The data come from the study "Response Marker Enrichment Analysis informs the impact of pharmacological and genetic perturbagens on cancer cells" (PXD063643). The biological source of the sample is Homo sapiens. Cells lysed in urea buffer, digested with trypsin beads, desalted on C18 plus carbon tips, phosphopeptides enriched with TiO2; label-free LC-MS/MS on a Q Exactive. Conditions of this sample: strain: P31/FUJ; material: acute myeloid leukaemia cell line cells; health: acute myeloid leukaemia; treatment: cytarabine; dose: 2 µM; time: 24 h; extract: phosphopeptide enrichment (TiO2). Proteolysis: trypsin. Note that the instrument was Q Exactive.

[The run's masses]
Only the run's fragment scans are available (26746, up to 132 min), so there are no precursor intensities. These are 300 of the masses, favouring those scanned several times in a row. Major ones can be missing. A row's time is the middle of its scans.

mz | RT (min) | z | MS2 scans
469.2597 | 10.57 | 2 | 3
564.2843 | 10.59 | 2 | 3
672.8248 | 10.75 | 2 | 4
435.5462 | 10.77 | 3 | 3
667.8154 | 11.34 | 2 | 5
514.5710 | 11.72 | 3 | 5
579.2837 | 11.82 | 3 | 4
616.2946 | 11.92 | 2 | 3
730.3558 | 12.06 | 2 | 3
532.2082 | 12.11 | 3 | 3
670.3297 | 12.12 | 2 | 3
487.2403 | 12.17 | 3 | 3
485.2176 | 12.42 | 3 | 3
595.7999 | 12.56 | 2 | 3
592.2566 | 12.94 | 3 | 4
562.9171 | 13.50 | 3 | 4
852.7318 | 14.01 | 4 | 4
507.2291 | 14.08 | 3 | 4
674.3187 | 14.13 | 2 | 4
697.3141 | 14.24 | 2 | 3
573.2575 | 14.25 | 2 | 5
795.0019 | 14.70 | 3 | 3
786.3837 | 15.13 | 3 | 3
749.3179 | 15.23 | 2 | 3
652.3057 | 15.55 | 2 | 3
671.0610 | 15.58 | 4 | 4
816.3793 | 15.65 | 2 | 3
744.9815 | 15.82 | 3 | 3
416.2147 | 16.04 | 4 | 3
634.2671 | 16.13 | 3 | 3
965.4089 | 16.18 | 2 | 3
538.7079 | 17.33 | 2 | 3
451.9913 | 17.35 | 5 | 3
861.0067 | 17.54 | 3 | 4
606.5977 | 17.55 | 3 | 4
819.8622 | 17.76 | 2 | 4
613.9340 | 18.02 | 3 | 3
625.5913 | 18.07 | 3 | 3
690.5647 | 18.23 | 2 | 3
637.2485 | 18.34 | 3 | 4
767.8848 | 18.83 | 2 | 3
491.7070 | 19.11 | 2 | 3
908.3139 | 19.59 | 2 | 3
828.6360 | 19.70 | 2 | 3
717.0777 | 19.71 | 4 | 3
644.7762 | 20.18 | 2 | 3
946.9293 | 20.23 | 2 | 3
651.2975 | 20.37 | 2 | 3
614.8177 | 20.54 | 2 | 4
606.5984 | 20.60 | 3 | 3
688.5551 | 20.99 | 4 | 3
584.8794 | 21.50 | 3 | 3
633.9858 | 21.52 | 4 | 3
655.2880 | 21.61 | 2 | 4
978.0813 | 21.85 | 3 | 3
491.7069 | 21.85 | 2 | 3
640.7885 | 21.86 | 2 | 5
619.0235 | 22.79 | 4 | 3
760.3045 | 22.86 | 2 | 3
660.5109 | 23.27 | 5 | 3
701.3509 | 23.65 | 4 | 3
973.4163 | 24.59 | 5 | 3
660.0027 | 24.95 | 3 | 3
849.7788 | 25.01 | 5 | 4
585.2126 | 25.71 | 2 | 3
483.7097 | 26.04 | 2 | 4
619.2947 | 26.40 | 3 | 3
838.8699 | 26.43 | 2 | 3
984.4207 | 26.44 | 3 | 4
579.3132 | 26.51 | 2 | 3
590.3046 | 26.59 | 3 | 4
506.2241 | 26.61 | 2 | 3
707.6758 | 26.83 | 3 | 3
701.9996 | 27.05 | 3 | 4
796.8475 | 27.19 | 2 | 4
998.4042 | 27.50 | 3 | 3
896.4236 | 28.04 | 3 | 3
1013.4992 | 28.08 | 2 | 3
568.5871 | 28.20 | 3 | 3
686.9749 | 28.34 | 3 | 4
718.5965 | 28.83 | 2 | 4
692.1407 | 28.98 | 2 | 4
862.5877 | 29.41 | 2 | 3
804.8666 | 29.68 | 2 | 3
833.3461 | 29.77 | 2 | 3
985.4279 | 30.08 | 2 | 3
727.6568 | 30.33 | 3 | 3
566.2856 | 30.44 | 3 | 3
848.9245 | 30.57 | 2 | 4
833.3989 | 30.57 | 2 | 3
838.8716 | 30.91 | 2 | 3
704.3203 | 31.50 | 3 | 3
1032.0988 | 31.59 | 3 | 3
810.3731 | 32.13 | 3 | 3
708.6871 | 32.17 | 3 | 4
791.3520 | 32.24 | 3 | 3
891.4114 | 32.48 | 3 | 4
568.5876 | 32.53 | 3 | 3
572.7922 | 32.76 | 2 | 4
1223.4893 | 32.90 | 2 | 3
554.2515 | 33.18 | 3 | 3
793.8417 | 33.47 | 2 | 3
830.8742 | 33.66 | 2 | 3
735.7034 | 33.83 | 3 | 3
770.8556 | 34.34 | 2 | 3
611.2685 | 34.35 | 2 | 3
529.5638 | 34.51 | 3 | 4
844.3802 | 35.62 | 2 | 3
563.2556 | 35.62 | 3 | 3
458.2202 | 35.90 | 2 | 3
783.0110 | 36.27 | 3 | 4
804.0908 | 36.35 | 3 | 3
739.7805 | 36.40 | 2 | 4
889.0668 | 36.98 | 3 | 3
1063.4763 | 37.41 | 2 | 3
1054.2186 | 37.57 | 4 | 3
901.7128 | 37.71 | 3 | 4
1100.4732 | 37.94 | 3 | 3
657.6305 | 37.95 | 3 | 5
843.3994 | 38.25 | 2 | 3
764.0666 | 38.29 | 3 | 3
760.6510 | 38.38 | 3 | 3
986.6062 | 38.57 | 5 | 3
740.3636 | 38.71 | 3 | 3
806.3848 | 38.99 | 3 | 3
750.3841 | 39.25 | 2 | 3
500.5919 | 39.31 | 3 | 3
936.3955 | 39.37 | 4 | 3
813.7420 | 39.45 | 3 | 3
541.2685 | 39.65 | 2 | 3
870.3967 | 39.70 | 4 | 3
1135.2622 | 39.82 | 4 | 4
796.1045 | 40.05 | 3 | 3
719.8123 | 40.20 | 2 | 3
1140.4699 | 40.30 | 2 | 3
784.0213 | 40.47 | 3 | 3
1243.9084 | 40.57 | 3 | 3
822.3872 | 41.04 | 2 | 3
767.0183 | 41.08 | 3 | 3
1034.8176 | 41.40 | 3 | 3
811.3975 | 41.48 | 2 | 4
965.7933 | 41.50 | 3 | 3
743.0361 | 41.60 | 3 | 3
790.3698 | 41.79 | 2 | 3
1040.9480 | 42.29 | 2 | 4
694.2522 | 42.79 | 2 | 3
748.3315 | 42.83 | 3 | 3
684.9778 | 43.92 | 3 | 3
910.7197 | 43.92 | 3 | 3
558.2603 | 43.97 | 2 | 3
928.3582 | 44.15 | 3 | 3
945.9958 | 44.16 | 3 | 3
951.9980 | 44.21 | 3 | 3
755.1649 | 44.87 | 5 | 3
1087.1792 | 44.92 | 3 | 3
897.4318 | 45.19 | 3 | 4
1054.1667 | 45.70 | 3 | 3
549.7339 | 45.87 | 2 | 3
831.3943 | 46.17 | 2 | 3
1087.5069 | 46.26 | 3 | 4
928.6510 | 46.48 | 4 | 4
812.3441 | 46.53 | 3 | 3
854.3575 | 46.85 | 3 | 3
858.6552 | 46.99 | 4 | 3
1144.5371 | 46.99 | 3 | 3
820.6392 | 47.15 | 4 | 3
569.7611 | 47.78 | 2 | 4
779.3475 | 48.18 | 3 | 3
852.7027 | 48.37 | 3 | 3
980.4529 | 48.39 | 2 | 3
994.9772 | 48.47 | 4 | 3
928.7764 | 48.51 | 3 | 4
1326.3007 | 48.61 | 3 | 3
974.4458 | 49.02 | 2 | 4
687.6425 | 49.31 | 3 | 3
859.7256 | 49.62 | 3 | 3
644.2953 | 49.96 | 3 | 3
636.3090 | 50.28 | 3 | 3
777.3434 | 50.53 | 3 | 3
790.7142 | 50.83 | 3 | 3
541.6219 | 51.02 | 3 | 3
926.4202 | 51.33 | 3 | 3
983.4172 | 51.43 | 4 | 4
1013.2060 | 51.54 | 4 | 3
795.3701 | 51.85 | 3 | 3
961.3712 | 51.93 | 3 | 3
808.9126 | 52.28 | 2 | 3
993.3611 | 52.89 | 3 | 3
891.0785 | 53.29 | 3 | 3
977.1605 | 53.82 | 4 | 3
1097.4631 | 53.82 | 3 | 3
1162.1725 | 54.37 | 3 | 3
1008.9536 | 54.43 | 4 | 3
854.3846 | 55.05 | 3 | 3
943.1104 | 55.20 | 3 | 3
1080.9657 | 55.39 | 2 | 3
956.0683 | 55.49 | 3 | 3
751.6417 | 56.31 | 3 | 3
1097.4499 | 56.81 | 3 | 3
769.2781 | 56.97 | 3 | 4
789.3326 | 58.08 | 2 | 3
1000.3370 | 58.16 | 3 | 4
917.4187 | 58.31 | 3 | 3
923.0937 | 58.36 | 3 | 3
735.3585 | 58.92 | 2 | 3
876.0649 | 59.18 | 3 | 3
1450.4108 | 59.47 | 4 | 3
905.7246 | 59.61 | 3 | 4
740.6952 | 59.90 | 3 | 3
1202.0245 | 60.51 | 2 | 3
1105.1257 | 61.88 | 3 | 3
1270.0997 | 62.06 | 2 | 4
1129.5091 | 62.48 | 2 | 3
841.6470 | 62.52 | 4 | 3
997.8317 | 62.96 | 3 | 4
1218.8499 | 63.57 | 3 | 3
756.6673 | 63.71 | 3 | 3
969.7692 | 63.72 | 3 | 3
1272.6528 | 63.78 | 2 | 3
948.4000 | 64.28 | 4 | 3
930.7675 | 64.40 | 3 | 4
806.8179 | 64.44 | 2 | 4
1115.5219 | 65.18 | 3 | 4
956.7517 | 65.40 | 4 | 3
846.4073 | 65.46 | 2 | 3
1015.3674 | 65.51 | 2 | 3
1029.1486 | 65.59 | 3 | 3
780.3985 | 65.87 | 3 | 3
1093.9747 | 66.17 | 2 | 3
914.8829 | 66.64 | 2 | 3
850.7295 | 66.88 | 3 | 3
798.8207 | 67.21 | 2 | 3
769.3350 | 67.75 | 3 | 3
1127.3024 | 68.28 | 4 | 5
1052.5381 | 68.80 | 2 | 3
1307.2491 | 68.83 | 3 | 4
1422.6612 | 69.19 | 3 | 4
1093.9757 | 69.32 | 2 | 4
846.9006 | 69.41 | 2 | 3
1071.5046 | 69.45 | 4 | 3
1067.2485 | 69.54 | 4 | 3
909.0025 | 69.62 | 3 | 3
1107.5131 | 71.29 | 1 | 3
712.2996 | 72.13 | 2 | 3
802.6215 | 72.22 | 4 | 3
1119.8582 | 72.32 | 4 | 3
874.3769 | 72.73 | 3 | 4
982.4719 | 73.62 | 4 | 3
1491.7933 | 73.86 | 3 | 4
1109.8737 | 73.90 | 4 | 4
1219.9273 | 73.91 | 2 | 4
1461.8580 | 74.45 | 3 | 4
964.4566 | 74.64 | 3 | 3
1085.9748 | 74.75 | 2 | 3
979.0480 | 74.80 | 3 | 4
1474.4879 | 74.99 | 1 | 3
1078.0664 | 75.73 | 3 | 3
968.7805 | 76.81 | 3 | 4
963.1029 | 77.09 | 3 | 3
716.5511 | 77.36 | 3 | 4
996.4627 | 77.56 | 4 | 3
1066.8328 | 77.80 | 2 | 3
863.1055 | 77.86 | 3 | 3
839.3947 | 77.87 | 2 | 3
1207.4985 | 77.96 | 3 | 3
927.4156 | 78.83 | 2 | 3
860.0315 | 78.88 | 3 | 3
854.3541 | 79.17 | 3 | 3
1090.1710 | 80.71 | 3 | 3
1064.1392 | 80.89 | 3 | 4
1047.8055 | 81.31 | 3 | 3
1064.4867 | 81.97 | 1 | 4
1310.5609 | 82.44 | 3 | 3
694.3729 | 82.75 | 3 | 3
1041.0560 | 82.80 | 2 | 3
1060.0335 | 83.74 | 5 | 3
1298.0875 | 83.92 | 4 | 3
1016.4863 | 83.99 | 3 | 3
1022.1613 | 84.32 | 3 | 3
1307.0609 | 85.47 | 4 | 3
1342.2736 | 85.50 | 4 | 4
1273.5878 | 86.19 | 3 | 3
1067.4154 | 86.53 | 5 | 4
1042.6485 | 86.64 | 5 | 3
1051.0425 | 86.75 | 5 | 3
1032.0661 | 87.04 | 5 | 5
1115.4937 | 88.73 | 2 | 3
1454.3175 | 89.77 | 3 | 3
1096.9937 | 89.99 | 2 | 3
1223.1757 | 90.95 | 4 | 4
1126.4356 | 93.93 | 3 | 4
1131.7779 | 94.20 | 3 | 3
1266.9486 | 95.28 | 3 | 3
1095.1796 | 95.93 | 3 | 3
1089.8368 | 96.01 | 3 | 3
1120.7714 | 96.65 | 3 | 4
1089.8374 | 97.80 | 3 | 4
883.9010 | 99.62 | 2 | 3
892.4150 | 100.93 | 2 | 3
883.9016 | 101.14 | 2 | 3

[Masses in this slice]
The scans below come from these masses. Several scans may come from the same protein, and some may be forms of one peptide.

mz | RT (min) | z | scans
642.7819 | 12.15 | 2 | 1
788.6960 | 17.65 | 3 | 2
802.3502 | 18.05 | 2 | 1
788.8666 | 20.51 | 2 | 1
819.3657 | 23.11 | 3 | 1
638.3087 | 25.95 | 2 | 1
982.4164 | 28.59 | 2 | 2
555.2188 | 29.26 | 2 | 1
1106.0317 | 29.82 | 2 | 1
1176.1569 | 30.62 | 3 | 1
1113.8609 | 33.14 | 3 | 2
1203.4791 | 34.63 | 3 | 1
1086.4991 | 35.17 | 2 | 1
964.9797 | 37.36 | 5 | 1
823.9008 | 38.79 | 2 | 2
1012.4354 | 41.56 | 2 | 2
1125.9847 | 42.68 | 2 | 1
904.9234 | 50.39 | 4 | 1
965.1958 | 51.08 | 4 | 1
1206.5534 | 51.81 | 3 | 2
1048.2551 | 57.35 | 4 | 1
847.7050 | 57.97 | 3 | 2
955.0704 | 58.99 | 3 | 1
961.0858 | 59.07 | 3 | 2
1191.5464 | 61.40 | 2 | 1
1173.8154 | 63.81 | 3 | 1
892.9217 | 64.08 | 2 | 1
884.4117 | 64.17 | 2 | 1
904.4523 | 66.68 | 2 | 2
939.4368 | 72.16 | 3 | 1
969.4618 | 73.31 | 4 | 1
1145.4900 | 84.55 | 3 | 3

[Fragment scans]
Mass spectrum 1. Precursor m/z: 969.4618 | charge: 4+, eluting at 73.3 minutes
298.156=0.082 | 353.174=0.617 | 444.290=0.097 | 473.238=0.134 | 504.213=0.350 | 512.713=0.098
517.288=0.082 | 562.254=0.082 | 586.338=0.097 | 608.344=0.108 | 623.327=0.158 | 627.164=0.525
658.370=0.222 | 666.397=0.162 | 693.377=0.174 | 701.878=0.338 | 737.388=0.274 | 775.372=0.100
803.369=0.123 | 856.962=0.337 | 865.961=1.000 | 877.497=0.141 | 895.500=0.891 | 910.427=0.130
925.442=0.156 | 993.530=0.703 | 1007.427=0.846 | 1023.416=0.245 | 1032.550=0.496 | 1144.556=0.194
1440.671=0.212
What each peak is: 895.50 [y9+] | 1032.55 [y10+] | 658.37 [y13++] | 701.88 [y14++] | 737.39 [y15++] | 865.96 [y18++] | 608.34 [y6-H2O+] | 877.50 [y9-H2O+] | 856.96 [y18-H2O++]
Top candidate: (-17.03)-QIQPSPPWSYDQSY(+79.97)QYLGSIASPSVHPATPISPGR - less likely; alternatively (-17.03)-QIQPSPPWSY(+79.97)DQSYQYLGSIASPSVHPATPISPGR - less likely; alternatively (-17.03)-QIQPSPPWSYDQSYQY(+79.97)LGSIASPSVHPATPISPGR - less likely; alternatively (-17.03)-QIQPS(+79.97)PPWSYDQSYQYLGSIASPSVHPATPISPGR - less likely

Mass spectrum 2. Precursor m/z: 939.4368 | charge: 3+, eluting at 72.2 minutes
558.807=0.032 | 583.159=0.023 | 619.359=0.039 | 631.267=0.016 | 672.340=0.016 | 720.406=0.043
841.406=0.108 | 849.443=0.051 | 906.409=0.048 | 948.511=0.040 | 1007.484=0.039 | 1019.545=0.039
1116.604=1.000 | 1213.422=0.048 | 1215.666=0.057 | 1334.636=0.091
What each peak is: 619.36 [y5+] | 720.41 [y6+] | 849.44 [y7+] | 948.51 [y8+] | 1019.55 [y9+] | 1116.60 [y10+] | 558.81 [y10++] | 1215.67 [y11+] | 583.16 [b5+] | 1213.42 [b10+] | 631.27 [internal PEFEQ]
Top candidate: ASS(+79.97)PC(+57.02)PEFEQFQIVPAVETPYLAR - more likely than not; alternatively AS(+79.97)SPC(+57.02)PEFEQFQIVPAVETPYLAR - less likely

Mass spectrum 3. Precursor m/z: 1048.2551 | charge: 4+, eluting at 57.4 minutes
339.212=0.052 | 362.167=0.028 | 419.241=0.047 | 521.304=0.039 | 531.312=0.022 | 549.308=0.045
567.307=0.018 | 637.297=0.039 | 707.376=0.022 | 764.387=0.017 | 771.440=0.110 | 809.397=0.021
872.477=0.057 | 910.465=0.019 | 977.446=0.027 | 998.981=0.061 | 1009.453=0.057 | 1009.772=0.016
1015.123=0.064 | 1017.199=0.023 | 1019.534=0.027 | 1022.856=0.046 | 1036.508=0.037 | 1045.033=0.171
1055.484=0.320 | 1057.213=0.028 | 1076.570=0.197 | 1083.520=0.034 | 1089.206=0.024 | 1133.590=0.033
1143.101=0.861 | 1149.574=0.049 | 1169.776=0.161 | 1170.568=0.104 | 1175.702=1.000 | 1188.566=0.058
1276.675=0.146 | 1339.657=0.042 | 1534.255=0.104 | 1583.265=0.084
What each peak is: 771.44 [y7+] | 872.48 [y8+] | 1019.53 [y9+] | 1076.57 [y10+] | 1276.68 [y12+] | 707.38 [y13++] | 1045.03 [y20++] | 1534.26 [y29++] | 1089.21 [y31+++] | 1036.51 [y20-NH3++] | 567.31 [b6-H3PO4+]
Top candidate: T(+79.97)VSSPIPYTPSPSSSRPIS(+79.97)PGLSYASHTVGFTPPTSLTR - less likely; alternatively T(+79.97)VSSPIPYTPS(+79.97)PSSSRPISPGLSYASHTVGFTPPTSLTR - less likely; alternatively T(+79.97)VSSPIPYT(+79.97)PSPSSSRPISPGLSYASHTVGFTPPTSLTR - less likely; alternatively T(+79.97)VSSPIPYTPSPSSS(+79.97)RPISPGLSYASHTVGFTPPTSLTR - less likely

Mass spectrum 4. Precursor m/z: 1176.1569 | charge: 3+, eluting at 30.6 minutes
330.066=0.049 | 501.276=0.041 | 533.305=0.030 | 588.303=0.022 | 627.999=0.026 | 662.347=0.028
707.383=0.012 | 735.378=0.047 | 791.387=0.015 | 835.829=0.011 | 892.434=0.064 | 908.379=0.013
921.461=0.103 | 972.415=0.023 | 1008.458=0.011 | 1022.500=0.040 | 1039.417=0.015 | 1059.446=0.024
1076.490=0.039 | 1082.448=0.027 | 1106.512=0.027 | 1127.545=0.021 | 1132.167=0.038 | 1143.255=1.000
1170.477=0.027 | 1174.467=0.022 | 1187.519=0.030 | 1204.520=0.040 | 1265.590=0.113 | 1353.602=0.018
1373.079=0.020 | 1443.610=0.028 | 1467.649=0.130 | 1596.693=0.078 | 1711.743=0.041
What each peak is: 533.31 [y5+] | 662.35 [y6+] | 791.39 [y7+] | 892.43 [y8+] | 1174.47 [y10+] | 501.28 [b5+] | 588.30 [b6+] | 735.38 [b7+] | 921.46 [b8+] | 1022.50 [b9+] | 1265.59 [b11+] | 1467.65 [b13+] | 1596.69 [b14+] | 1076.49 [y10-H3PO4+] | 835.83 [y14-NH3++] | 1082.45 [y19-H3PO4++] | 707.38 [a7+] | 1170.48 [prec-NH3+++]
Top candidate: RSTGVSFWTQDSDENEQEQQS(+79.97)DTEEGSNKK - highly likely; alternatively RSTGVSFWTQDSDENEQEQQSDT(+79.97)EEGSNKK - less likely

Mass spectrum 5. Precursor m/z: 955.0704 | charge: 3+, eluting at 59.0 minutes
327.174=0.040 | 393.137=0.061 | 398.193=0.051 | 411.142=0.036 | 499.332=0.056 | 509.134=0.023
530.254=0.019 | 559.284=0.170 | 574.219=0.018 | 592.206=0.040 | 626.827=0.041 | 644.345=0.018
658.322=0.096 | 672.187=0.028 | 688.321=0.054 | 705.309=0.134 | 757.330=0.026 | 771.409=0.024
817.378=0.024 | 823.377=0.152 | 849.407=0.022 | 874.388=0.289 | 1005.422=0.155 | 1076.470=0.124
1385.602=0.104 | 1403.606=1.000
What each peak is: 559.28 [y5+] | 688.32 [y6+] | 817.38 [y7+] | 874.39 [y8+] | 1005.42 [y9+] | 1076.47 [y10+] | 1403.61 [y13+] | 1385.60 [y13-H2O+] | 757.33 [y14-H2O++] | 509.13 [b4-H2O+] | 672.19 [b5-H2O+] | 705.31 [b6-H3PO4+] | 658.32 [internal PLTSMQ]
Top candidate: EES(+79.97)TYLPLTSMQPTEAMGEEPSRAE - about even; alternatively EEST(+79.97)YLPLTSMQPTEAMGEEPSRAE - less likely

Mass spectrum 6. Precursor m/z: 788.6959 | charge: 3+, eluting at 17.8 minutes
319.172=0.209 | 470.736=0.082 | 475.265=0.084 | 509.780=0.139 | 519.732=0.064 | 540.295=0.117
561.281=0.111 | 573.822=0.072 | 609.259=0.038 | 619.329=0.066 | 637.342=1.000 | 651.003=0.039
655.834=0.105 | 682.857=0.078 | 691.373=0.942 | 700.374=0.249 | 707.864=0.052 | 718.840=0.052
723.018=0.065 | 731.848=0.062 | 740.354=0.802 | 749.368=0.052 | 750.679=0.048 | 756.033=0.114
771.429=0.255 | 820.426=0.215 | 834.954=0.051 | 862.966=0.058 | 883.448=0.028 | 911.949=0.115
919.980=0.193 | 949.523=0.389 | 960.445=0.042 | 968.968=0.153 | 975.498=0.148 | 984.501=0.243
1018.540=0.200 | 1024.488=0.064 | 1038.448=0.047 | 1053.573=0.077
What each peak is: 540.30 [y5+] | 637.34 [y6+] | 319.17 [y6++] | 949.52 [y9+] | 475.27 [y9++] | 707.86 [y13++] | 820.43 [y15++] | 1038.45 [b20++] | 1018.54 [y10-H3PO4+] | 509.78 [y10-H3PO4++] | 573.82 [y11-H3PO4++] | 771.43 [y15-H3PO4++] | 883.45 [y17-H3PO4++] | 911.95 [y18-H3PO4++] | 968.97 [y19-H3PO4++] | 756.03 [prec-H3PO4+++]
Top candidate: VTENGGS(+79.97)PQGIKS(+79.97)PSKPPGPNR - almost certain

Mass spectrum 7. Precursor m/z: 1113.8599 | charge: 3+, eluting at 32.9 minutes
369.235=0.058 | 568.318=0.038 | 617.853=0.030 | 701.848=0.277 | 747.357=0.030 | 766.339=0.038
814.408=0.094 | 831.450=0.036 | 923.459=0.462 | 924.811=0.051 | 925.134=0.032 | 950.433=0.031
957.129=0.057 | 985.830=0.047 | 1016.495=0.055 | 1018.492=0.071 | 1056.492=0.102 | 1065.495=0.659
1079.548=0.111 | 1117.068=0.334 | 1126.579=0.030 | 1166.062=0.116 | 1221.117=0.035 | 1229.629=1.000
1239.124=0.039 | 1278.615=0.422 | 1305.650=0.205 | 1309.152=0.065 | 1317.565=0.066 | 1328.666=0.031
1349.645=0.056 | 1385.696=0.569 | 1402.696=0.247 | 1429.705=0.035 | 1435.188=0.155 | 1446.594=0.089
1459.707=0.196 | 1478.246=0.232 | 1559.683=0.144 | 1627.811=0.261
What each peak is: 568.32 [y5+] | 923.46 [y8+] | 1079.55 [y10+] | 1305.65 [y12+] | 1402.70 [y13+] | 701.85 [y13++] | 1459.71 [y14+] | 1627.81 [y16+] | 814.41 [y16++] | 1166.06 [y22++] | 1278.62 [y24++] | 1349.65 [b14+] | 1065.50 [y20-NH3++] | 1117.07 [y22-H3PO4++] | 1229.63 [y24-H3PO4++] | 766.34 [b9-H2O+]
Top candidate: GTEPSPGGTPQPSRPVS(+79.97)PAGPPEGVPEEAQPPR - highly likely

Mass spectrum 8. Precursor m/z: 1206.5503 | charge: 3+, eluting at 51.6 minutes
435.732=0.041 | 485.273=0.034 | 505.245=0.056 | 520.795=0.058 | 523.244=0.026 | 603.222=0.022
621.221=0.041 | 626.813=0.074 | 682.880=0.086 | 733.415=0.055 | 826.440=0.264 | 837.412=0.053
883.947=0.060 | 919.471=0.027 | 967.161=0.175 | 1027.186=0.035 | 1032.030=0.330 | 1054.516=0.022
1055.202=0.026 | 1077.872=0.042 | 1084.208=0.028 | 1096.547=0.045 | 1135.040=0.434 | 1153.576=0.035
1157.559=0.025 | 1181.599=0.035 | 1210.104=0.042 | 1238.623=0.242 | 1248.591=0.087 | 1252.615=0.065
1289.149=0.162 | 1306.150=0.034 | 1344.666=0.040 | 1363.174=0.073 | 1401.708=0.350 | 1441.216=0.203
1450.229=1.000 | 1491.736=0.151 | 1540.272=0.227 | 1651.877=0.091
What each peak is: 485.27 [y8++] | 520.80 [y9++] | 682.88 [y12++] | 733.42 [y13++] | 1651.88 [y15+] | 826.44 [y15++] | 883.95 [y16++] | 919.47 [y17++] | 1032.03 [y19++] | 1096.55 [y20++] | 1181.60 [y22++] | 1210.10 [y23++] | 1238.62 [y24++] | 1441.22 [y28-H3PO4++] | 1491.74 [y29-H3PO4++] | 1540.27 [y30-H3PO4++] | 621.22 [b6-H2O+]
Top candidate: T(+79.97)ASTPTPPQT(+79.97)GGGLEPQAN(+0.98)GETPQVAVIVRPDDR - highly likely

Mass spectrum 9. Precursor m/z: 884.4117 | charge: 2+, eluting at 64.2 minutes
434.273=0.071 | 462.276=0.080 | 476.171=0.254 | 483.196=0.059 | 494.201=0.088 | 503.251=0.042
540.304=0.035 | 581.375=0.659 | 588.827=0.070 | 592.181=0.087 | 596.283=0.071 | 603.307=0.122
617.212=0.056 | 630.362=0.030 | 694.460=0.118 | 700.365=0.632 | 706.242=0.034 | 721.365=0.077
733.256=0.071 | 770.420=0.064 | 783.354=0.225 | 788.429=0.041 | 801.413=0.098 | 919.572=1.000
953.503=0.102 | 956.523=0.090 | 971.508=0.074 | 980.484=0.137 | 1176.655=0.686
What each peak is: 581.38 [y5+] | 694.46 [y6+] | 919.57 [y8+] | 540.30 [y9++] | 1176.66 [y10+] | 588.83 [y10++] | 596.28 [internal PC(+57.02)PQL]
Top candidate: (-17.03)-QTS(+79.97)PDPC(+57.02)PQLPLVPR - more likely than not; alternatively (-17.03)-QT(+79.97)SPDPC(+57.02)PQLPLVPR - less likely

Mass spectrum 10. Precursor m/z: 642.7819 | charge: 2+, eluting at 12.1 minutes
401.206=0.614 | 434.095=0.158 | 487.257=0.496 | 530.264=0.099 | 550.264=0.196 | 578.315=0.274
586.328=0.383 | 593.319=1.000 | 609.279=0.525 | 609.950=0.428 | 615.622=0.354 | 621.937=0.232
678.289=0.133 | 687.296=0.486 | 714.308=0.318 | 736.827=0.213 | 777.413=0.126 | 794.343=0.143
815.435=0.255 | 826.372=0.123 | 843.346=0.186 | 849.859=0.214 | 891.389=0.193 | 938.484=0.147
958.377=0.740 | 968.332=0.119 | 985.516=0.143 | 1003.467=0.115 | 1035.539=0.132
What each peak is: 487.26 [y4+] | 586.33 [y5+] | 815.44 [y7+] | 985.52 [y9-H3PO4+]
Top candidate: SNST(+79.97)TQVSQPR - about even; alternatively SNS(+79.97)TTQVSQPR - less likely; alternatively S(+79.97)NSTTQVSQPR - less likely

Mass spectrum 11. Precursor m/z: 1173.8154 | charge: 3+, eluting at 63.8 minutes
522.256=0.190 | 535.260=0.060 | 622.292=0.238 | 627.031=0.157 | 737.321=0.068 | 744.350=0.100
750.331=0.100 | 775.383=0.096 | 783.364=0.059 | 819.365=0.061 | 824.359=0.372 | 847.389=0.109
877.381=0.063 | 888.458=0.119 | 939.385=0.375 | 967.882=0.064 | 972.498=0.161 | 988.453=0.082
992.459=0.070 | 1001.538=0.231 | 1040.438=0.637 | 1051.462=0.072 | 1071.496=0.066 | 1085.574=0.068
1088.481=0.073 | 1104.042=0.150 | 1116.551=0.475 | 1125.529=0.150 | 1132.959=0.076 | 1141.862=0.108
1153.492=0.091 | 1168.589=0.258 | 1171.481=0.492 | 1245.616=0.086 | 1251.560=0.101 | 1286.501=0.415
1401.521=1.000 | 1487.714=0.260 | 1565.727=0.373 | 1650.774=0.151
What each peak is: 535.26 [y4+] | 622.29 [y5+] | 737.32 [y6+] | 824.36 [y7+] | 939.39 [y8+] | 1040.44 [y9+] | 1171.48 [y10+] | 1286.50 [y11+] | 1401.52 [y12+] | 775.38 [b7+] | 888.46 [b8+] | 1001.54 [b9+] | 1116.55 [b10+] | 1487.71 [b14+] | 744.35 [b14++] | 1650.77 [b15+] | 967.88 [y17-H3PO4++] | 1051.46 [b19-NH3++]
Top candidate: KQGFQGELLDGAQDYMS(+79.97)GLDDMTDSDSC(+57.02)LSR - almost certain

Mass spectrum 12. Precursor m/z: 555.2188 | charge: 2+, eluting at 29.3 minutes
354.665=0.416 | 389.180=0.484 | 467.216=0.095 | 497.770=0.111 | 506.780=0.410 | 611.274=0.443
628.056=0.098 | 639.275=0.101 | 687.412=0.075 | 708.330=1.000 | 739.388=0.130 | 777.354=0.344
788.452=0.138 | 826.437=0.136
What each peak is: 467.22 [y3+] | 611.27 [y5+] | 708.33 [y6+] | 354.67 [y6++] | 777.35 [y7-H3PO4+] | 389.18 [y7-H3PO4++]
Top candidate: SFS(+79.97)PGSYER - more likely than not

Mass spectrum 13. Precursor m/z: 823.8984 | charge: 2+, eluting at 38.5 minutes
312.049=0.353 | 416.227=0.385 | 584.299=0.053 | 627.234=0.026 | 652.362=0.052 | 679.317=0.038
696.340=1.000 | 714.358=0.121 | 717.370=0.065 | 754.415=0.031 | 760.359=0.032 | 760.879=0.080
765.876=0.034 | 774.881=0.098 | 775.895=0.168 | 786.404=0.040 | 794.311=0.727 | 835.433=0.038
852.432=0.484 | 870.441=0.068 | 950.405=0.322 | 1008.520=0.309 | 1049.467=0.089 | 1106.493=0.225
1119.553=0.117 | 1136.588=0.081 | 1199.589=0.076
What each peak is: 416.23 [y4+] | 794.31 [y8+] | 950.41 [y10+] | 1049.47 [y11+] | 1106.49 [y12+] | 754.42 [b8+] | 696.34 [y8-H3PO4+] | 852.43 [y10-H3PO4+] | 1008.52 [y12-H3PO4+] | 1136.59 [y13-H3PO4+]
Top candidate: LGIEQGVGVPGGS(+79.97)PGSR - highly likely

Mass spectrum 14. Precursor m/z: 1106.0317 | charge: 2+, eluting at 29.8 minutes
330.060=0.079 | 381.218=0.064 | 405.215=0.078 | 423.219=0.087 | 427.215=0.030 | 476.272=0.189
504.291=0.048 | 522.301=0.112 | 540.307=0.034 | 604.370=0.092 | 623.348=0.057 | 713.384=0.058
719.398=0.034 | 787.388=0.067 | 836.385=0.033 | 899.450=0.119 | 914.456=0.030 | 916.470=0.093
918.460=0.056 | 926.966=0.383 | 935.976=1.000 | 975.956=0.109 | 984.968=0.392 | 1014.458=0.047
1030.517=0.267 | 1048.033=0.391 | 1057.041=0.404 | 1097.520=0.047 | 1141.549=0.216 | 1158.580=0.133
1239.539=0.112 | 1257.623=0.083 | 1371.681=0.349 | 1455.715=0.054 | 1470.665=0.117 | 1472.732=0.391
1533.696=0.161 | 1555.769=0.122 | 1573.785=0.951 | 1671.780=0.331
What each peak is: 476.27 [y4+] | 604.37 [y5+] | 719.40 [y6+] | 1014.46 [y8+] | 1671.78 [y14+] | 836.39 [y14++] | 984.97 [y17++] | 540.31 [b5+] | 916.47 [y8-H3PO4+] | 1030.52 [y9-H3PO4+] | 1158.58 [y10-H3PO4+] | 1239.54 [y10-NH3+] | 1371.68 [y12-H3PO4+] | 1472.73 [y13-H3PO4+] | 1573.79 [y14-H3PO4+] | 787.39 [y14-H3PO4++] | 935.98 [y17-H3PO4++] | 975.96 [y17-H2O++] | 423.22 [b4-H2O+] | 522.30 [b5-H2O+] | 623.35 [b6-H2O+] | 1057.04 [prec-H3PO4++] | 1097.52 [prec-NH3++]
Top candidate: ELPTVTTNVQNS(+79.97)QDKSIEK - almost certain

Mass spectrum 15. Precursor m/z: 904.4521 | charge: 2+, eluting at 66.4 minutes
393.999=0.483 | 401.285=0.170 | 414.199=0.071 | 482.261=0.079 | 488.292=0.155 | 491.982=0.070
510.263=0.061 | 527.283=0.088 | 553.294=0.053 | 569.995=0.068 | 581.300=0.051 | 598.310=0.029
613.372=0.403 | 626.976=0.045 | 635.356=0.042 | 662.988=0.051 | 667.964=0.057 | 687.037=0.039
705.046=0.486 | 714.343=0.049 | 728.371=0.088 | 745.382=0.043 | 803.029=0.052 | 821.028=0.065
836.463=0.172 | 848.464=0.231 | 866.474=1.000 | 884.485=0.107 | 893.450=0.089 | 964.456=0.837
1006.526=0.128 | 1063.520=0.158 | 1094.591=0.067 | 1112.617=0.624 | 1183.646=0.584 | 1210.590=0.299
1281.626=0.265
What each peak is: 401.29 [y3+] | 613.37 [y5+] | 964.46 [y8+] | 1063.52 [y9+] | 1210.59 [y10+] | 1281.63 [y11+] | 414.20 [b4+] | 527.28 [b5+] | 598.31 [b6+] | 745.38 [b7+] | 866.47 [y8-H3PO4+] | 1112.62 [y10-H3PO4+] | 1183.65 [y11-H3PO4+] | 510.26 [b5-NH3+] | 581.30 [b6-NH3+] | 728.37 [b7-NH3+]
Top candidate: GIENLAFVPSS(+79.97)PDILR - more likely than not; alternatively GIENLAFVPS(+79.97)SPDILR - less likely

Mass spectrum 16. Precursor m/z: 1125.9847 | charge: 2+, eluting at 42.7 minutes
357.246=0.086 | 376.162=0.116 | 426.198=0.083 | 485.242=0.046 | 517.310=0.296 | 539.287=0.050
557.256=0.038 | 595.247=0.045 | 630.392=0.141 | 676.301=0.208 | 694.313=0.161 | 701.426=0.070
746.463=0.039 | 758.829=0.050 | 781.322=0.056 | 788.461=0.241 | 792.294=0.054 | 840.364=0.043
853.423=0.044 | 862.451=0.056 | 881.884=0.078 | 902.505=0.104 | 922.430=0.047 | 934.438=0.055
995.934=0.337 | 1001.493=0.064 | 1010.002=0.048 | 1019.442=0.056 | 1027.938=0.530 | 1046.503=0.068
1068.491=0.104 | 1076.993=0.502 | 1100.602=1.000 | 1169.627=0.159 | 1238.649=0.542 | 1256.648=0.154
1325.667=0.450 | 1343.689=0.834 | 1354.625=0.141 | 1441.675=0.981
What each peak is: 517.31 [y4+] | 630.39 [y5+] | 701.43 [y6+] | 788.46 [y7+] | 902.51 [y8+] | 1100.60 [y10+] | 1354.63 [y12+] | 1441.68 [y13+] | 1169.63 [y11-H3PO4+] | 1256.65 [y12-H3PO4+] | 1343.69 [y13-H3PO4+] | 792.29 [b8-H2O+] | 1076.99 [prec-H3PO4++]
Top candidate: TGSS(+79.97)PNSVSSS(+79.97)PTNSAITQLR - about even; alternatively TGS(+79.97)SPNSVSSS(+79.97)PTNSAITQLR - less likely; alternatively T(+79.97)GSSPNSVSSS(+79.97)PTNSAITQLR - less likely

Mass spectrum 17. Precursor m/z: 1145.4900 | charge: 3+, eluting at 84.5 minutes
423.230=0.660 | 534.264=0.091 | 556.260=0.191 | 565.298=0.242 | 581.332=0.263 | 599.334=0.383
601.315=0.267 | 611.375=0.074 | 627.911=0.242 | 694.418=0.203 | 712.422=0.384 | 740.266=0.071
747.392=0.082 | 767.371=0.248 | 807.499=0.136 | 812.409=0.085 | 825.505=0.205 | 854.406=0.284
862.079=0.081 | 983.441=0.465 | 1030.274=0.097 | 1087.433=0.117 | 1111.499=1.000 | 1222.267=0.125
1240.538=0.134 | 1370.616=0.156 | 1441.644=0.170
What each peak is: -
Top candidate: not identified

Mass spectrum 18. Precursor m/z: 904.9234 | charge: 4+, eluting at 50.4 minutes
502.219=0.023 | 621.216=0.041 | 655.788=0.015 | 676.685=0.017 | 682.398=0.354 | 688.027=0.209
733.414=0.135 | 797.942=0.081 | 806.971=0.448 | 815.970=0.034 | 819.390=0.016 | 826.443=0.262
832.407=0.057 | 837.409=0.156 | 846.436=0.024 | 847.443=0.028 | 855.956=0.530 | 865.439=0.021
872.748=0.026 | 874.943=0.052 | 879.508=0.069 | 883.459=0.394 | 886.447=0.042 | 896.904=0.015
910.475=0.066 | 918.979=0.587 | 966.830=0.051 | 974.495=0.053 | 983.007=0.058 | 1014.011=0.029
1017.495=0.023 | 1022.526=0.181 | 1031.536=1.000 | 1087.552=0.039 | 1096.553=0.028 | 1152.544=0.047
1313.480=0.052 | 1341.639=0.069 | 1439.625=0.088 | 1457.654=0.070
What each peak is: 502.22 [y4+] | 733.41 [y13++] | 797.94 [y14++] | 826.44 [y15++] | 883.46 [y16++] | 918.98 [y17++] | 983.01 [y18++] | 1031.54 [y19++] | 688.03 [y19+++] | 966.83 [y28+++] | 1313.48 [b13+] | 874.94 [y16-NH3++] | 910.48 [y17-NH3++] | 974.50 [y18-NH3++] | 1022.53 [y19-H2O++] | 1087.55 [y20-NH3++] | 621.22 [b6-H3PO4+] | 1457.65 [b15-H3PO4+]
Top candidate: TAST(+79.97)PT(+79.97)PPQTGGGLEPQANGETPQVAVIVRPDDR - less likely; alternatively TAS(+79.97)TPT(+79.97)PPQTGGGLEPQANGETPQVAVIVRPDDR - less likely; alternatively TAS(+79.97)T(+79.97)PTPPQTGGGLEPQANGETPQVAVIVRPDDR - less likely; alternatively T(+79.97)ASTPT(+79.97)PPQTGGGLEPQANGETPQVAVIVRPDDR - less likely

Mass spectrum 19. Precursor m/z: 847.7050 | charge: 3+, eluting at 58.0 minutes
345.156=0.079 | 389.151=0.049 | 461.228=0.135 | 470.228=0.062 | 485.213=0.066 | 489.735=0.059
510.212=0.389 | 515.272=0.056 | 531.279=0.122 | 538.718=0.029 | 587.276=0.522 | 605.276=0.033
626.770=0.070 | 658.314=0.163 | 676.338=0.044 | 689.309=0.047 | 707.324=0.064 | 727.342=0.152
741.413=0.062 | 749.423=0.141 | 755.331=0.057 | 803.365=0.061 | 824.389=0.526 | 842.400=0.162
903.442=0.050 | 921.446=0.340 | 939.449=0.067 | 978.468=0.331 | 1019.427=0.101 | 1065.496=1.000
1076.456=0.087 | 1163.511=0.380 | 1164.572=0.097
What each peak is: 587.28 [y5+] | 658.31 [y6+] | 1019.43 [y9+] | 510.21 [y9++] | 1076.46 [y10+] | 538.72 [y10++] | 345.16 [b3+] | 707.32 [b7+] | 921.45 [b9+] | 727.34 [y7-H3PO4+] | 824.39 [y8-H3PO4+] | 461.23 [y9-H3PO4++] | 978.47 [y10-H3PO4+] | 489.74 [y10-H3PO4++] | 1065.50 [y11-H3PO4+] | 1164.57 [y12-H3PO4+] | 485.21 [b5-H2O+] | 689.31 [b7-H2O+] | 803.37 [b8-NH3+] | 903.44 [b9-H2O+]
Top candidate: NVMSAFGLTDDQVSGPPS(+79.97)APAEDR - highly likely; alternatively NVMSAFGLTDDQVS(+79.97)GPPSAPAEDR - less likely

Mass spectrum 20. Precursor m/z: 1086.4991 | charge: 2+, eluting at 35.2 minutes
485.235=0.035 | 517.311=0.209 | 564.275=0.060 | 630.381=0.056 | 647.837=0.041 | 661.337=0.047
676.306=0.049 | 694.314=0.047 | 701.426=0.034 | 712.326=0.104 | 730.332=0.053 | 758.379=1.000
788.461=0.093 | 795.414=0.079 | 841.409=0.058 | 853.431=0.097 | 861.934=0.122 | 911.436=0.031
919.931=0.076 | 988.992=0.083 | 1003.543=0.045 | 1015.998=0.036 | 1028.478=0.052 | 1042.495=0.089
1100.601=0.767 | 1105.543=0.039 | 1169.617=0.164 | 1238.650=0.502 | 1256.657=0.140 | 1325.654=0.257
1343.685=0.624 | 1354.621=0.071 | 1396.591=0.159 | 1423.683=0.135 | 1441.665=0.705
What each peak is: 517.31 [y4+] | 630.38 [y5+] | 701.43 [y6+] | 788.46 [y7+] | 1003.54 [y9+] | 1100.60 [y10+] | 1354.62 [y12+] | 1441.67 [y13+] | 919.93 [y17++] | 730.33 [b8+] | 1169.62 [y11-H3PO4+] | 1256.66 [y12-H3PO4+] | 1343.69 [y13-H3PO4+] | 1423.68 [y13-H2O+] | 911.44 [y17-NH3++] | 712.33 [b8-H2O+] | 485.24 [internal PNSVS]
Top candidate: TGSSPNSVSSS(+79.97)PTNSAITQLR as its M+1 isotope - highly likely

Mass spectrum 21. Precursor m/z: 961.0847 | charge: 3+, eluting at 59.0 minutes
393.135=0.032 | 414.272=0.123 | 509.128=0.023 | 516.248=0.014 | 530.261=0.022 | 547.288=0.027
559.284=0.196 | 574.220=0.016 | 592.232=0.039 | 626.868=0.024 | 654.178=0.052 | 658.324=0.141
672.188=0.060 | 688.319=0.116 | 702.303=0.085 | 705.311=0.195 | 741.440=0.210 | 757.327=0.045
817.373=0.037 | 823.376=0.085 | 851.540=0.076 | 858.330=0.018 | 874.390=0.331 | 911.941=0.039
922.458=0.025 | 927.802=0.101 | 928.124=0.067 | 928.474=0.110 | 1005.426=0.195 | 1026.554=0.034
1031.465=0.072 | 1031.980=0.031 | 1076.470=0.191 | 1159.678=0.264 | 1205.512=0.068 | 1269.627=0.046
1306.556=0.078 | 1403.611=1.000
What each peak is: 559.28 [y5+] | 688.32 [y6+] | 817.37 [y7+] | 874.39 [y8+] | 1005.43 [y9+] | 1076.47 [y10+] | 1205.51 [y11+] | 1306.56 [y12+] | 1403.61 [y13+] | 702.30 [y13++] | 757.33 [y14-H2O++] | 509.13 [b4-H2O+] | 592.23 [b5-H3PO4+] | 672.19 [b5-H2O+] | 705.31 [b6-H3PO4+]
Top candidate: EES(+79.97)TYLPLTSM(+15.99)QPTEAMGEEPSRAE as its M+2 isotope - more likely than not; alternatively EEST(+79.97)YLPLTSM(+15.99)QPTEAMGEEPSRAE as its M+2 isotope - less likely

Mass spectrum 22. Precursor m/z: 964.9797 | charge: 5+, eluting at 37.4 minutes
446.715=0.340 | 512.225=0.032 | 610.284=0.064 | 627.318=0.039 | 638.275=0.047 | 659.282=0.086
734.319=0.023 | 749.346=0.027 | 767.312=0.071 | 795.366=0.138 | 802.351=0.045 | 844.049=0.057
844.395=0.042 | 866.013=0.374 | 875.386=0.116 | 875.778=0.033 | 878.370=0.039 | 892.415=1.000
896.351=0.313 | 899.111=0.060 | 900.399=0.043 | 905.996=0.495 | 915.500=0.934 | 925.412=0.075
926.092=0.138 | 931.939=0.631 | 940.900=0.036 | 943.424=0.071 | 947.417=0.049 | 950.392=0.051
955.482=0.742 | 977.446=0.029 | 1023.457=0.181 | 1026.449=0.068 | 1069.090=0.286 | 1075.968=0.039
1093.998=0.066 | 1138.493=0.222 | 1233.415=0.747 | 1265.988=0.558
What each peak is: 610.28 [y5+] | 795.37 [y7+] | 892.42 [y8+] | 446.72 [y8++] | 1023.46 [y9+] | 512.23 [y9++] | 1138.49 [y10+] | 638.28 [b5+] | 767.31 [b6+] | 896.35 [b7+] | 875.39 [y8-NH3+] | 659.28 [internal PGQNFD]
Top candidate: HQWGEEEPNS(+79.97)QMEKDHNSEDEDEDKYADDIDMPGQNFDSK as its M+2 isotope - less likely; alternatively HQWGEEEPNSQMEKDHNS(+79.97)EDEDEDKYADDIDMPGQNFDSK as its M+2 isotope - less likely; alternatively HQWGEEEPNSQMEKDHNSEDEDEDKY(+79.97)ADDIDMPGQNFDSK as its M+2 isotope - less likely

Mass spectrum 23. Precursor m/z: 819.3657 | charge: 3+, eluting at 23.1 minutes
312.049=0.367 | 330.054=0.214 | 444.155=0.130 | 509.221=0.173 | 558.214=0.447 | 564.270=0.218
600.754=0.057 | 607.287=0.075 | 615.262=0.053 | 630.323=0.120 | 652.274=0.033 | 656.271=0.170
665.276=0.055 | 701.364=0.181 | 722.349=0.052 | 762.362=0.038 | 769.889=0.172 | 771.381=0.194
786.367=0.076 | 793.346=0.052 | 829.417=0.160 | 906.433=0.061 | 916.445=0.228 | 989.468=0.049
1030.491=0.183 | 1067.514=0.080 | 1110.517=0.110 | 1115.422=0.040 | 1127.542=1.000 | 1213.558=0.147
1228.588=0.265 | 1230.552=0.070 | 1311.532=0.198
What each peak is: 630.32 [y7+] | 701.36 [y8+] | 829.42 [y10+] | 916.45 [y11+] | 1030.49 [y12+] | 1127.54 [y13+] | 564.27 [y13++] | 1228.59 [y14+] | 444.16 [b8++] | 1115.42 [b10+] | 558.21 [b10++] | 665.28 [b12++] | 1110.52 [y13-NH3+] | 1067.51 [y23-H3PO4++] | 652.27 [b7-H3PO4+] | 509.22 [b10-H3PO4++] | 1311.53 [b12-H2O+] | 656.27 [b12-H2O++]
Top candidate: SHTS(+79.97)EGAHLDITPNSGAAGNSAGPK - about even; alternatively SHT(+79.97)SEGAHLDITPNSGAAGNSAGPK - less likely; alternatively S(+79.97)HTSEGAHLDITPNSGAAGNSAGPK - less likely

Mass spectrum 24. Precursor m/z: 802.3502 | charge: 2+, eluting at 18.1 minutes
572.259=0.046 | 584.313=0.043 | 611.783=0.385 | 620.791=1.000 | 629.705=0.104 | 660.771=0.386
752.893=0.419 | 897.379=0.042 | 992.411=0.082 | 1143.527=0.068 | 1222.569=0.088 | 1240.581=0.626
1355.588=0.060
What each peak is: 584.31 [y5+] | 1143.53 [y10+] | 572.26 [y10++] | 1240.58 [y11+] | 620.79 [y11++] | 1222.57 [y11-H2O+] | 611.78 [y11-H2O++]
Top candidate: S(+79.97)PVPPSC(+57.02)QSPSPQR - about even; alternatively SPVPPSC(+57.02)QS(+79.97)PSPQR - less likely

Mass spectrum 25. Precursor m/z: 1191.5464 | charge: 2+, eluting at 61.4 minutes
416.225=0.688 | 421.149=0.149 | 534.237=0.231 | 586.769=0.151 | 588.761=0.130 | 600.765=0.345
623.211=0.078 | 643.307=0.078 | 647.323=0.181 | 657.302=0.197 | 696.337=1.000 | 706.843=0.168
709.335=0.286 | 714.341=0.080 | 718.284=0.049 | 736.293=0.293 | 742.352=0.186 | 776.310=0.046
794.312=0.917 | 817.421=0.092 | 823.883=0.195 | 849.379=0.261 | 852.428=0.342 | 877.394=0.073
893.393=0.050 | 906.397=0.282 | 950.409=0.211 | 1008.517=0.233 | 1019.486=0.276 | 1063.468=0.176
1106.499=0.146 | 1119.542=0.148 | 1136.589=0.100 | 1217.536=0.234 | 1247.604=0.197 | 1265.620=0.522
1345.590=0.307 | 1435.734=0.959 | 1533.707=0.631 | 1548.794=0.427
Relative to scan 13, the neutral mass is about 735.30 Da heavier. Shared peaks include that scan's y4+, y8+, y10+ and y12+.
What each peak is: 416.23 [y4+] | 794.31 [y8+] | 893.39 [y9+] | 950.41 [y10+] | 1106.50 [y12+] | 1533.71 [y16+] | 623.21 [b5+] | 736.29 [b6+] | 849.38 [b7+] | 906.40 [b8+] | 1019.49 [b9+] | 696.34 [y8-H3PO4+] | 776.31 [y8-H2O+] | 852.43 [y10-H3PO4+] | 1008.52 [y12-H3PO4+] | 1136.59 [y13-H3PO4+] | 1217.54 [y13-NH3+] | 1265.62 [y14-H3PO4+] | 1345.59 [y14-H2O+] | 1435.73 [y16-H3PO4+] | 1548.79 [y17-H3PO4+] | 718.28 [b6-H2O+] | 534.24 [internal PYC(+57.02)L] | 647.32 [internal PYC(+57.02)LL]
Top candidate: SDPYC(+57.02)LLGIEQGVGVPGGS(+79.97)PGSR - almost certain

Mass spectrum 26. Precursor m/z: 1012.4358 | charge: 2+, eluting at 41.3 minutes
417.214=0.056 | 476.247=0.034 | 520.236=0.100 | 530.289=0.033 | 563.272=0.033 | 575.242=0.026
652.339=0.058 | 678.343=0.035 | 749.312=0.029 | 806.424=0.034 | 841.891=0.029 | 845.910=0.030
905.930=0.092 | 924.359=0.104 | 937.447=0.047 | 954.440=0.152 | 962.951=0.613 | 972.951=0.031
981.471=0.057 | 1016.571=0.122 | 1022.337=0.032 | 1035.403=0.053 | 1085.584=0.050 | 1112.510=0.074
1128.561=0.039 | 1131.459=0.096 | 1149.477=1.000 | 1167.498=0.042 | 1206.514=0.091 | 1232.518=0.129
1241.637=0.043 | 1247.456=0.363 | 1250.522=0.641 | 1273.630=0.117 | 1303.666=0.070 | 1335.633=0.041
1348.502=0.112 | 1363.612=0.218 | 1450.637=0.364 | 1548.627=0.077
What each peak is: 520.24 [y4+] | 1022.34 [y8+] | 1247.46 [y10+] | 1348.50 [y11+] | 1548.63 [y13+] | 476.25 [b4+] | 563.27 [b5+] | 924.36 [y8-H3PO4+] | 1149.48 [y10-H3PO4+] | 575.24 [y10-H3PO4++] | 1250.52 [y11-H3PO4+] | 1363.61 [y12-H3PO4+] | 1450.64 [y13-H3PO4+]
Top candidate: AYLQSITPQGYS(+79.97)DSEER - highly likely

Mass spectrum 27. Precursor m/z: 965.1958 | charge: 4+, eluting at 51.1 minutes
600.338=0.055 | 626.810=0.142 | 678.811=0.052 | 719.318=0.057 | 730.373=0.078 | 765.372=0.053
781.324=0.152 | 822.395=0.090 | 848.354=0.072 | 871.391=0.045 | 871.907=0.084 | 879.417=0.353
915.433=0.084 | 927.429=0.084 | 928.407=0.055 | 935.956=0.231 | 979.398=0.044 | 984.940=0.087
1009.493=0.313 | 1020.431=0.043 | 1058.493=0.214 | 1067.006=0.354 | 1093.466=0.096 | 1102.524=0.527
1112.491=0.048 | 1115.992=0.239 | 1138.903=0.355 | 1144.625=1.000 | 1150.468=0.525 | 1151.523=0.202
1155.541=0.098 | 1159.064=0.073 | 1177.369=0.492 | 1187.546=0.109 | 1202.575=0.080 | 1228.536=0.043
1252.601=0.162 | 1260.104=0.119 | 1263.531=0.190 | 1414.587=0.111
What each peak is: 730.37 [y12++] | 871.39 [y14++] | 928.41 [y15++] | 984.94 [y16++] | 1058.49 [y17++] | 1115.99 [y18++] | 1151.52 [y19++] | 678.81 [b12++] | 871.91 [b16++] | 822.40 [y14-H3PO4++] | 879.42 [y15-H3PO4++] | 935.96 [y16-H3PO4++] | 1009.49 [y17-H3PO4++] | 1067.01 [y18-H3PO4++] | 1102.52 [y19-H3PO4++] | 1159.06 [y20-H3PO4++] | 1202.58 [y21-H3PO4++] | 1260.10 [y22-H3PO4++]
Top candidate: TVKPVENKDDDDSIADFLNS(+79.97)DEEEDRVSLQNLK - more likely than not; alternatively TVKPVENKDDDDSIADFLNSDEEEDRVS(+79.97)LQNLK - less likely

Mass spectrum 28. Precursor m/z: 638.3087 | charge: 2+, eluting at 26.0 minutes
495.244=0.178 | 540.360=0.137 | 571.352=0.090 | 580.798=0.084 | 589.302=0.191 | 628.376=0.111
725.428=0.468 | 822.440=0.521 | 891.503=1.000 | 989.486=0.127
What each peak is: 571.35 [y5+] | 628.38 [y6+] | 725.43 [y7+] | 989.49 [y9+] | 495.24 [y9++] | 891.50 [y9-H3PO4+]
Top candidate: NTAPS(+79.97)PGPSVIR - highly likely

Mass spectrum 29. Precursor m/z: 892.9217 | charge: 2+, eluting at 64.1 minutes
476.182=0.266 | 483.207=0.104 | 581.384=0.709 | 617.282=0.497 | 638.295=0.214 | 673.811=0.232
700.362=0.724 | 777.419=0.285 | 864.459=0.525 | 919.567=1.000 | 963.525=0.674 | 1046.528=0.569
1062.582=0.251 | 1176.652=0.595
What each peak is: 581.38 [y5+] | 919.57 [y8+] | 1176.65 [y10+] | 1062.58 [y9-NH3+]
Top candidate: QTS(+79.97)PDPC(+57.02)PQLPLVPR - about even; alternatively QT(+79.97)SPDPC(+57.02)PQLPLVPR - less likely

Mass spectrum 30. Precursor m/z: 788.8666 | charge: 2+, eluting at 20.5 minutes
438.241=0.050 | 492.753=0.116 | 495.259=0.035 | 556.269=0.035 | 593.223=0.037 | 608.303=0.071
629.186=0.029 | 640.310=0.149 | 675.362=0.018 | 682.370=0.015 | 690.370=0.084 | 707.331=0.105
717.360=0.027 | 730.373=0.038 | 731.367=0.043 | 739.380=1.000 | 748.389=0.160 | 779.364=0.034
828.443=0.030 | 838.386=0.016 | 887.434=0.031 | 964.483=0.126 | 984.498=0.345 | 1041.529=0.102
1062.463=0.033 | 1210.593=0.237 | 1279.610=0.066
What each peak is: 675.36 [y7+] | 887.43 [y9+] | 984.50 [y10+] | 492.75 [y10++] | 1210.59 [y12+] | 593.22 [b5+] | 1279.61 [y13-H3PO4+] | 640.31 [y13-H3PO4++] | 495.26 [b5-H3PO4+]
Top candidate: KAS(+79.97)PEPPDSAEGALK - highly likely

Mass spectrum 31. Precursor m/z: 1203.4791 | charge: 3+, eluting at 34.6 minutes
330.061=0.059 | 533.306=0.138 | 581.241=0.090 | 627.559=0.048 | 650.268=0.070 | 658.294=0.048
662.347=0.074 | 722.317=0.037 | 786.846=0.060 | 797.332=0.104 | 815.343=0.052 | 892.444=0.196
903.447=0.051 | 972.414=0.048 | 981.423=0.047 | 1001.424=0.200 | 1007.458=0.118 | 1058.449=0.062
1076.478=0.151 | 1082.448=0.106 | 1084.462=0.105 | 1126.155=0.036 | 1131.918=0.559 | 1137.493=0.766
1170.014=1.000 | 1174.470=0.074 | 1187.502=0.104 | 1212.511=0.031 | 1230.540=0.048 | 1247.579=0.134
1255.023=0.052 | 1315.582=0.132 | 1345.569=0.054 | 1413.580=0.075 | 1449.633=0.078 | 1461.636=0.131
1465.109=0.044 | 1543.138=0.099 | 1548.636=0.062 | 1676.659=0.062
What each peak is: 533.31 [y5+] | 662.35 [y6+] | 892.44 [y8+] | 1007.46 [y9+] | 1174.47 [y10+] | 581.24 [b5+] | 815.34 [b7+] | 1001.42 [b8+] | 1230.54 [b10+] | 1345.57 [b11+] | 1676.66 [b14+] | 1076.48 [y10-H3PO4+] | 1413.58 [y12-NH3+] | 1461.64 [y13-H3PO4+] | 981.42 [y17-H3PO4++] | 1082.45 [y19-H3PO4++] | 650.27 [b6-H2O+] | 797.33 [b7-H2O+] | 903.45 [b8-H3PO4+] | 1084.46 [b9-H2O+] | 1212.51 [b10-H2O+] | 1247.58 [b11-H3PO4+] | 1449.63 [b13-H3PO4+]
Top candidate: RS(+79.97)TGVSFWTQDSDENEQEQQS(+79.97)DTEEGSNKK as its M+2 isotope - about even; alternatively RST(+79.97)GVSFWTQDSDENEQEQQS(+79.97)DTEEGSNKK as its M+2 isotope - less likely

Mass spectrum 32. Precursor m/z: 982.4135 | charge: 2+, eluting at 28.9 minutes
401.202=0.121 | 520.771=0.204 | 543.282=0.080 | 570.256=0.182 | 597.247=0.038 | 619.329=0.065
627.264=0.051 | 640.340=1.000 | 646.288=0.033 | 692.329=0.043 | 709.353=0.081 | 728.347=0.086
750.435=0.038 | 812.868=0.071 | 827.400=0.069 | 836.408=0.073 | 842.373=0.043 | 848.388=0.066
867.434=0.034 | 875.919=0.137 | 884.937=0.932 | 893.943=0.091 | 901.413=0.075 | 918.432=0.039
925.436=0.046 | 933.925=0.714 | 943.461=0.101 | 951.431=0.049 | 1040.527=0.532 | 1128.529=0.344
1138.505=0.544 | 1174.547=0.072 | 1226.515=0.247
What each peak is: 543.28 [y5+] | 640.34 [y6+] | 1138.51 [y10+] | 709.35 [y7-H3PO4+] | 943.46 [y9-H3PO4+] | 1040.53 [y10-H3PO4+] | 520.77 [y10-H3PO4++] | 728.35 [b7-H3PO4+] | 1226.52 [b11-H3PO4+]
Top candidate: LESS(+79.97)DLTPPHS(+79.97)PPPSSR - about even; alternatively LESSDLT(+79.97)PPHS(+79.97)PPPSSR - less likely; alternatively LES(+79.97)SDLTPPHS(+79.97)PPPSSR - less likely

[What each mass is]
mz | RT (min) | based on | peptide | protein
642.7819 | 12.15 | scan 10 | SNST(+79.97)TQVSQPR (only a guess) | CEP131, if the peptide is right
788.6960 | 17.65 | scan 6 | VTENGGS(+79.97)PQGIKS(+79.97)PSKPPGPNR | RREB1
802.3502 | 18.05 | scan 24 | S(+79.97)PVPPSC(+57.02)QSPSPQR (only a guess) | TBKBP1, if the peptide is right
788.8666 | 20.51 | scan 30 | KAS(+79.97)PEPPDSAEGALK | IRF2BPL
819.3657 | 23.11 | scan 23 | SHTS(+79.97)EGAHLDITPNSGAAGNSAGPK (site uncertain) | NDRG1
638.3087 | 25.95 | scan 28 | NTAPS(+79.97)PGPSVIR | PLEKHG2
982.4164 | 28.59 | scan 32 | LESS(+79.97)DLTPPHS(+79.97)PPPSSR (site uncertain) | PLEKHG2
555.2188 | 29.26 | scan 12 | SFS(+79.97)PGSYER (uncertain) | NF1, if the peptide is right
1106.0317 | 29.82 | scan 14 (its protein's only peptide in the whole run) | ELPTVTTNVQNS(+79.97)QDKSIEK | RAD51AP1 (rests on one peptide)
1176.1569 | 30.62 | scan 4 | RSTGVSFWTQDSDENEQEQQS(+79.97)DTEEGSNKK (site uncertain) | PPP1R12A
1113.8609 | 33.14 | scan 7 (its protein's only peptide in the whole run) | GTEPSPGGTPQPSRPVS(+79.97)PAGPPEGVPEEAQPPR | BCL7C (rests on one peptide)
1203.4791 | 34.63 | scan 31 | RS(+79.97)TGVSFWTQDSDENEQEQQS(+79.97)DTEEGSNKK as its M+2 isotope (site uncertain) | PPP1R12A
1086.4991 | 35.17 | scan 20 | TGSSPNSVSSS(+79.97)PTNSAITQLR as its M+1 isotope | ZEB2
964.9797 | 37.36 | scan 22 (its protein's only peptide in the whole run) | HQWGEEEPNS(+79.97)QMEKDHNSEDEDEDKYADDIDMPGQNFDSK as its M+2 isotope (only a guess) | SLU7, if the peptide is right (rests on one peptide)
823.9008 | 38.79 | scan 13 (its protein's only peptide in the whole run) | LGIEQGVGVPGGS(+79.97)PGSR | UNC13D (rests on one peptide)
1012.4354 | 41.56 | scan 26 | AYLQSITPQGYS(+79.97)DSEER | ZEB2
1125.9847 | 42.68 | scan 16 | TGSS(+79.97)PNSVSSS(+79.97)PTNSAITQLR (site uncertain) | ZEB2
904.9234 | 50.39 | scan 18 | TAST(+79.97)PT(+79.97)PPQTGGGLEPQANGETPQVAVIVRPDDR (only a guess) | EIF4G1, if the peptide is right
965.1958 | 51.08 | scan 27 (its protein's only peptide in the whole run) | TVKPVENKDDDDSIADFLNS(+79.97)DEEEDRVSLQNLK (site uncertain) | ZNHIT3 (rests on one peptide)
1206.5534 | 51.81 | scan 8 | T(+79.97)ASTPTPPQT(+79.97)GGGLEPQAN(+0.98)GETPQVAVIVRPDDR | EIF4G1
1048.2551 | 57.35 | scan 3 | T(+79.97)VSSPIPYTPSPSSSRPIS(+79.97)PGLSYASHTVGFTPPTSLTR (only a guess) | CCDC6, if the peptide is right
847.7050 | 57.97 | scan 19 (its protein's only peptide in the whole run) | NVMSAFGLTDDQVSGPPS(+79.97)APAEDR (site uncertain) | TFG (rests on one peptide)
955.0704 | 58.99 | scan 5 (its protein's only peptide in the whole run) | EES(+79.97)TYLPLTSMQPTEAMGEEPSRAE (site uncertain) | ICAM3 (rests on one peptide)
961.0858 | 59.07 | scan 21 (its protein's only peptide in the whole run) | EES(+79.97)TYLPLTSM(+15.99)QPTEAMGEEPSRAE as its M+2 isotope (site uncertain) | ICAM3 (rests on one peptide)
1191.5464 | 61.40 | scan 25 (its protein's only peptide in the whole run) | SDPYC(+57.02)LLGIEQGVGVPGGS(+79.97)PGSR | UNC13D (rests on one peptide)
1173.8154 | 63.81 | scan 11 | KQGFQGELLDGAQDYMS(+79.97)GLDDMTDSDSC(+57.02)LSR | ZEB2
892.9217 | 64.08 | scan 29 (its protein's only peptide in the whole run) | QTS(+79.97)PDPC(+57.02)PQLPLVPR (only a guess) | ZC3H12A, if the peptide is right (rests on one peptide)
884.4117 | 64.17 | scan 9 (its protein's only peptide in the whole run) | (-17.03)-QTS(+79.97)PDPC(+57.02)PQLPLVPR (site uncertain) | ZC3H12A (rests on one peptide)
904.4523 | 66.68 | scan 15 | GIENLAFVPSS(+79.97)PDILR (site uncertain) | SLCO4C1
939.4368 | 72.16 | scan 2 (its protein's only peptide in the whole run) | ASS(+79.97)PC(+57.02)PEFEQFQIVPAVETPYLAR (site uncertain) | KIF1B (rests on one peptide)
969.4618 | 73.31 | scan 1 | (-17.03)-QIQPSPPWSYDQSY(+79.97)QYLGSIASPSVHPATPISPGR (only a guess) | RUNX1, if the peptide is right
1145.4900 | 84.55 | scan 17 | unassigned | -

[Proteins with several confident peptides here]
- Scans 11, 16, 20 and 26: 3 peptides of Zinc finger E-box-binding homeobox 2 (ZEB2, O60315). These scans cover residues 350-370, 958-988 and 1111-1127 of its 1214 residues.
- Scans 13 and 25: 2 peptides of Protein unc-13 homolog D (UNC13D, Q70J99). These scans cover residues 132-154 of its 1090 residues.
- Scans 28 and 32: 2 peptides of Pleckstrin homology domain-containing family G member 2 (PLEKHG2, Q9H7P9). These scans cover residues 465-476 and 1251-1267 of its 1386 residues.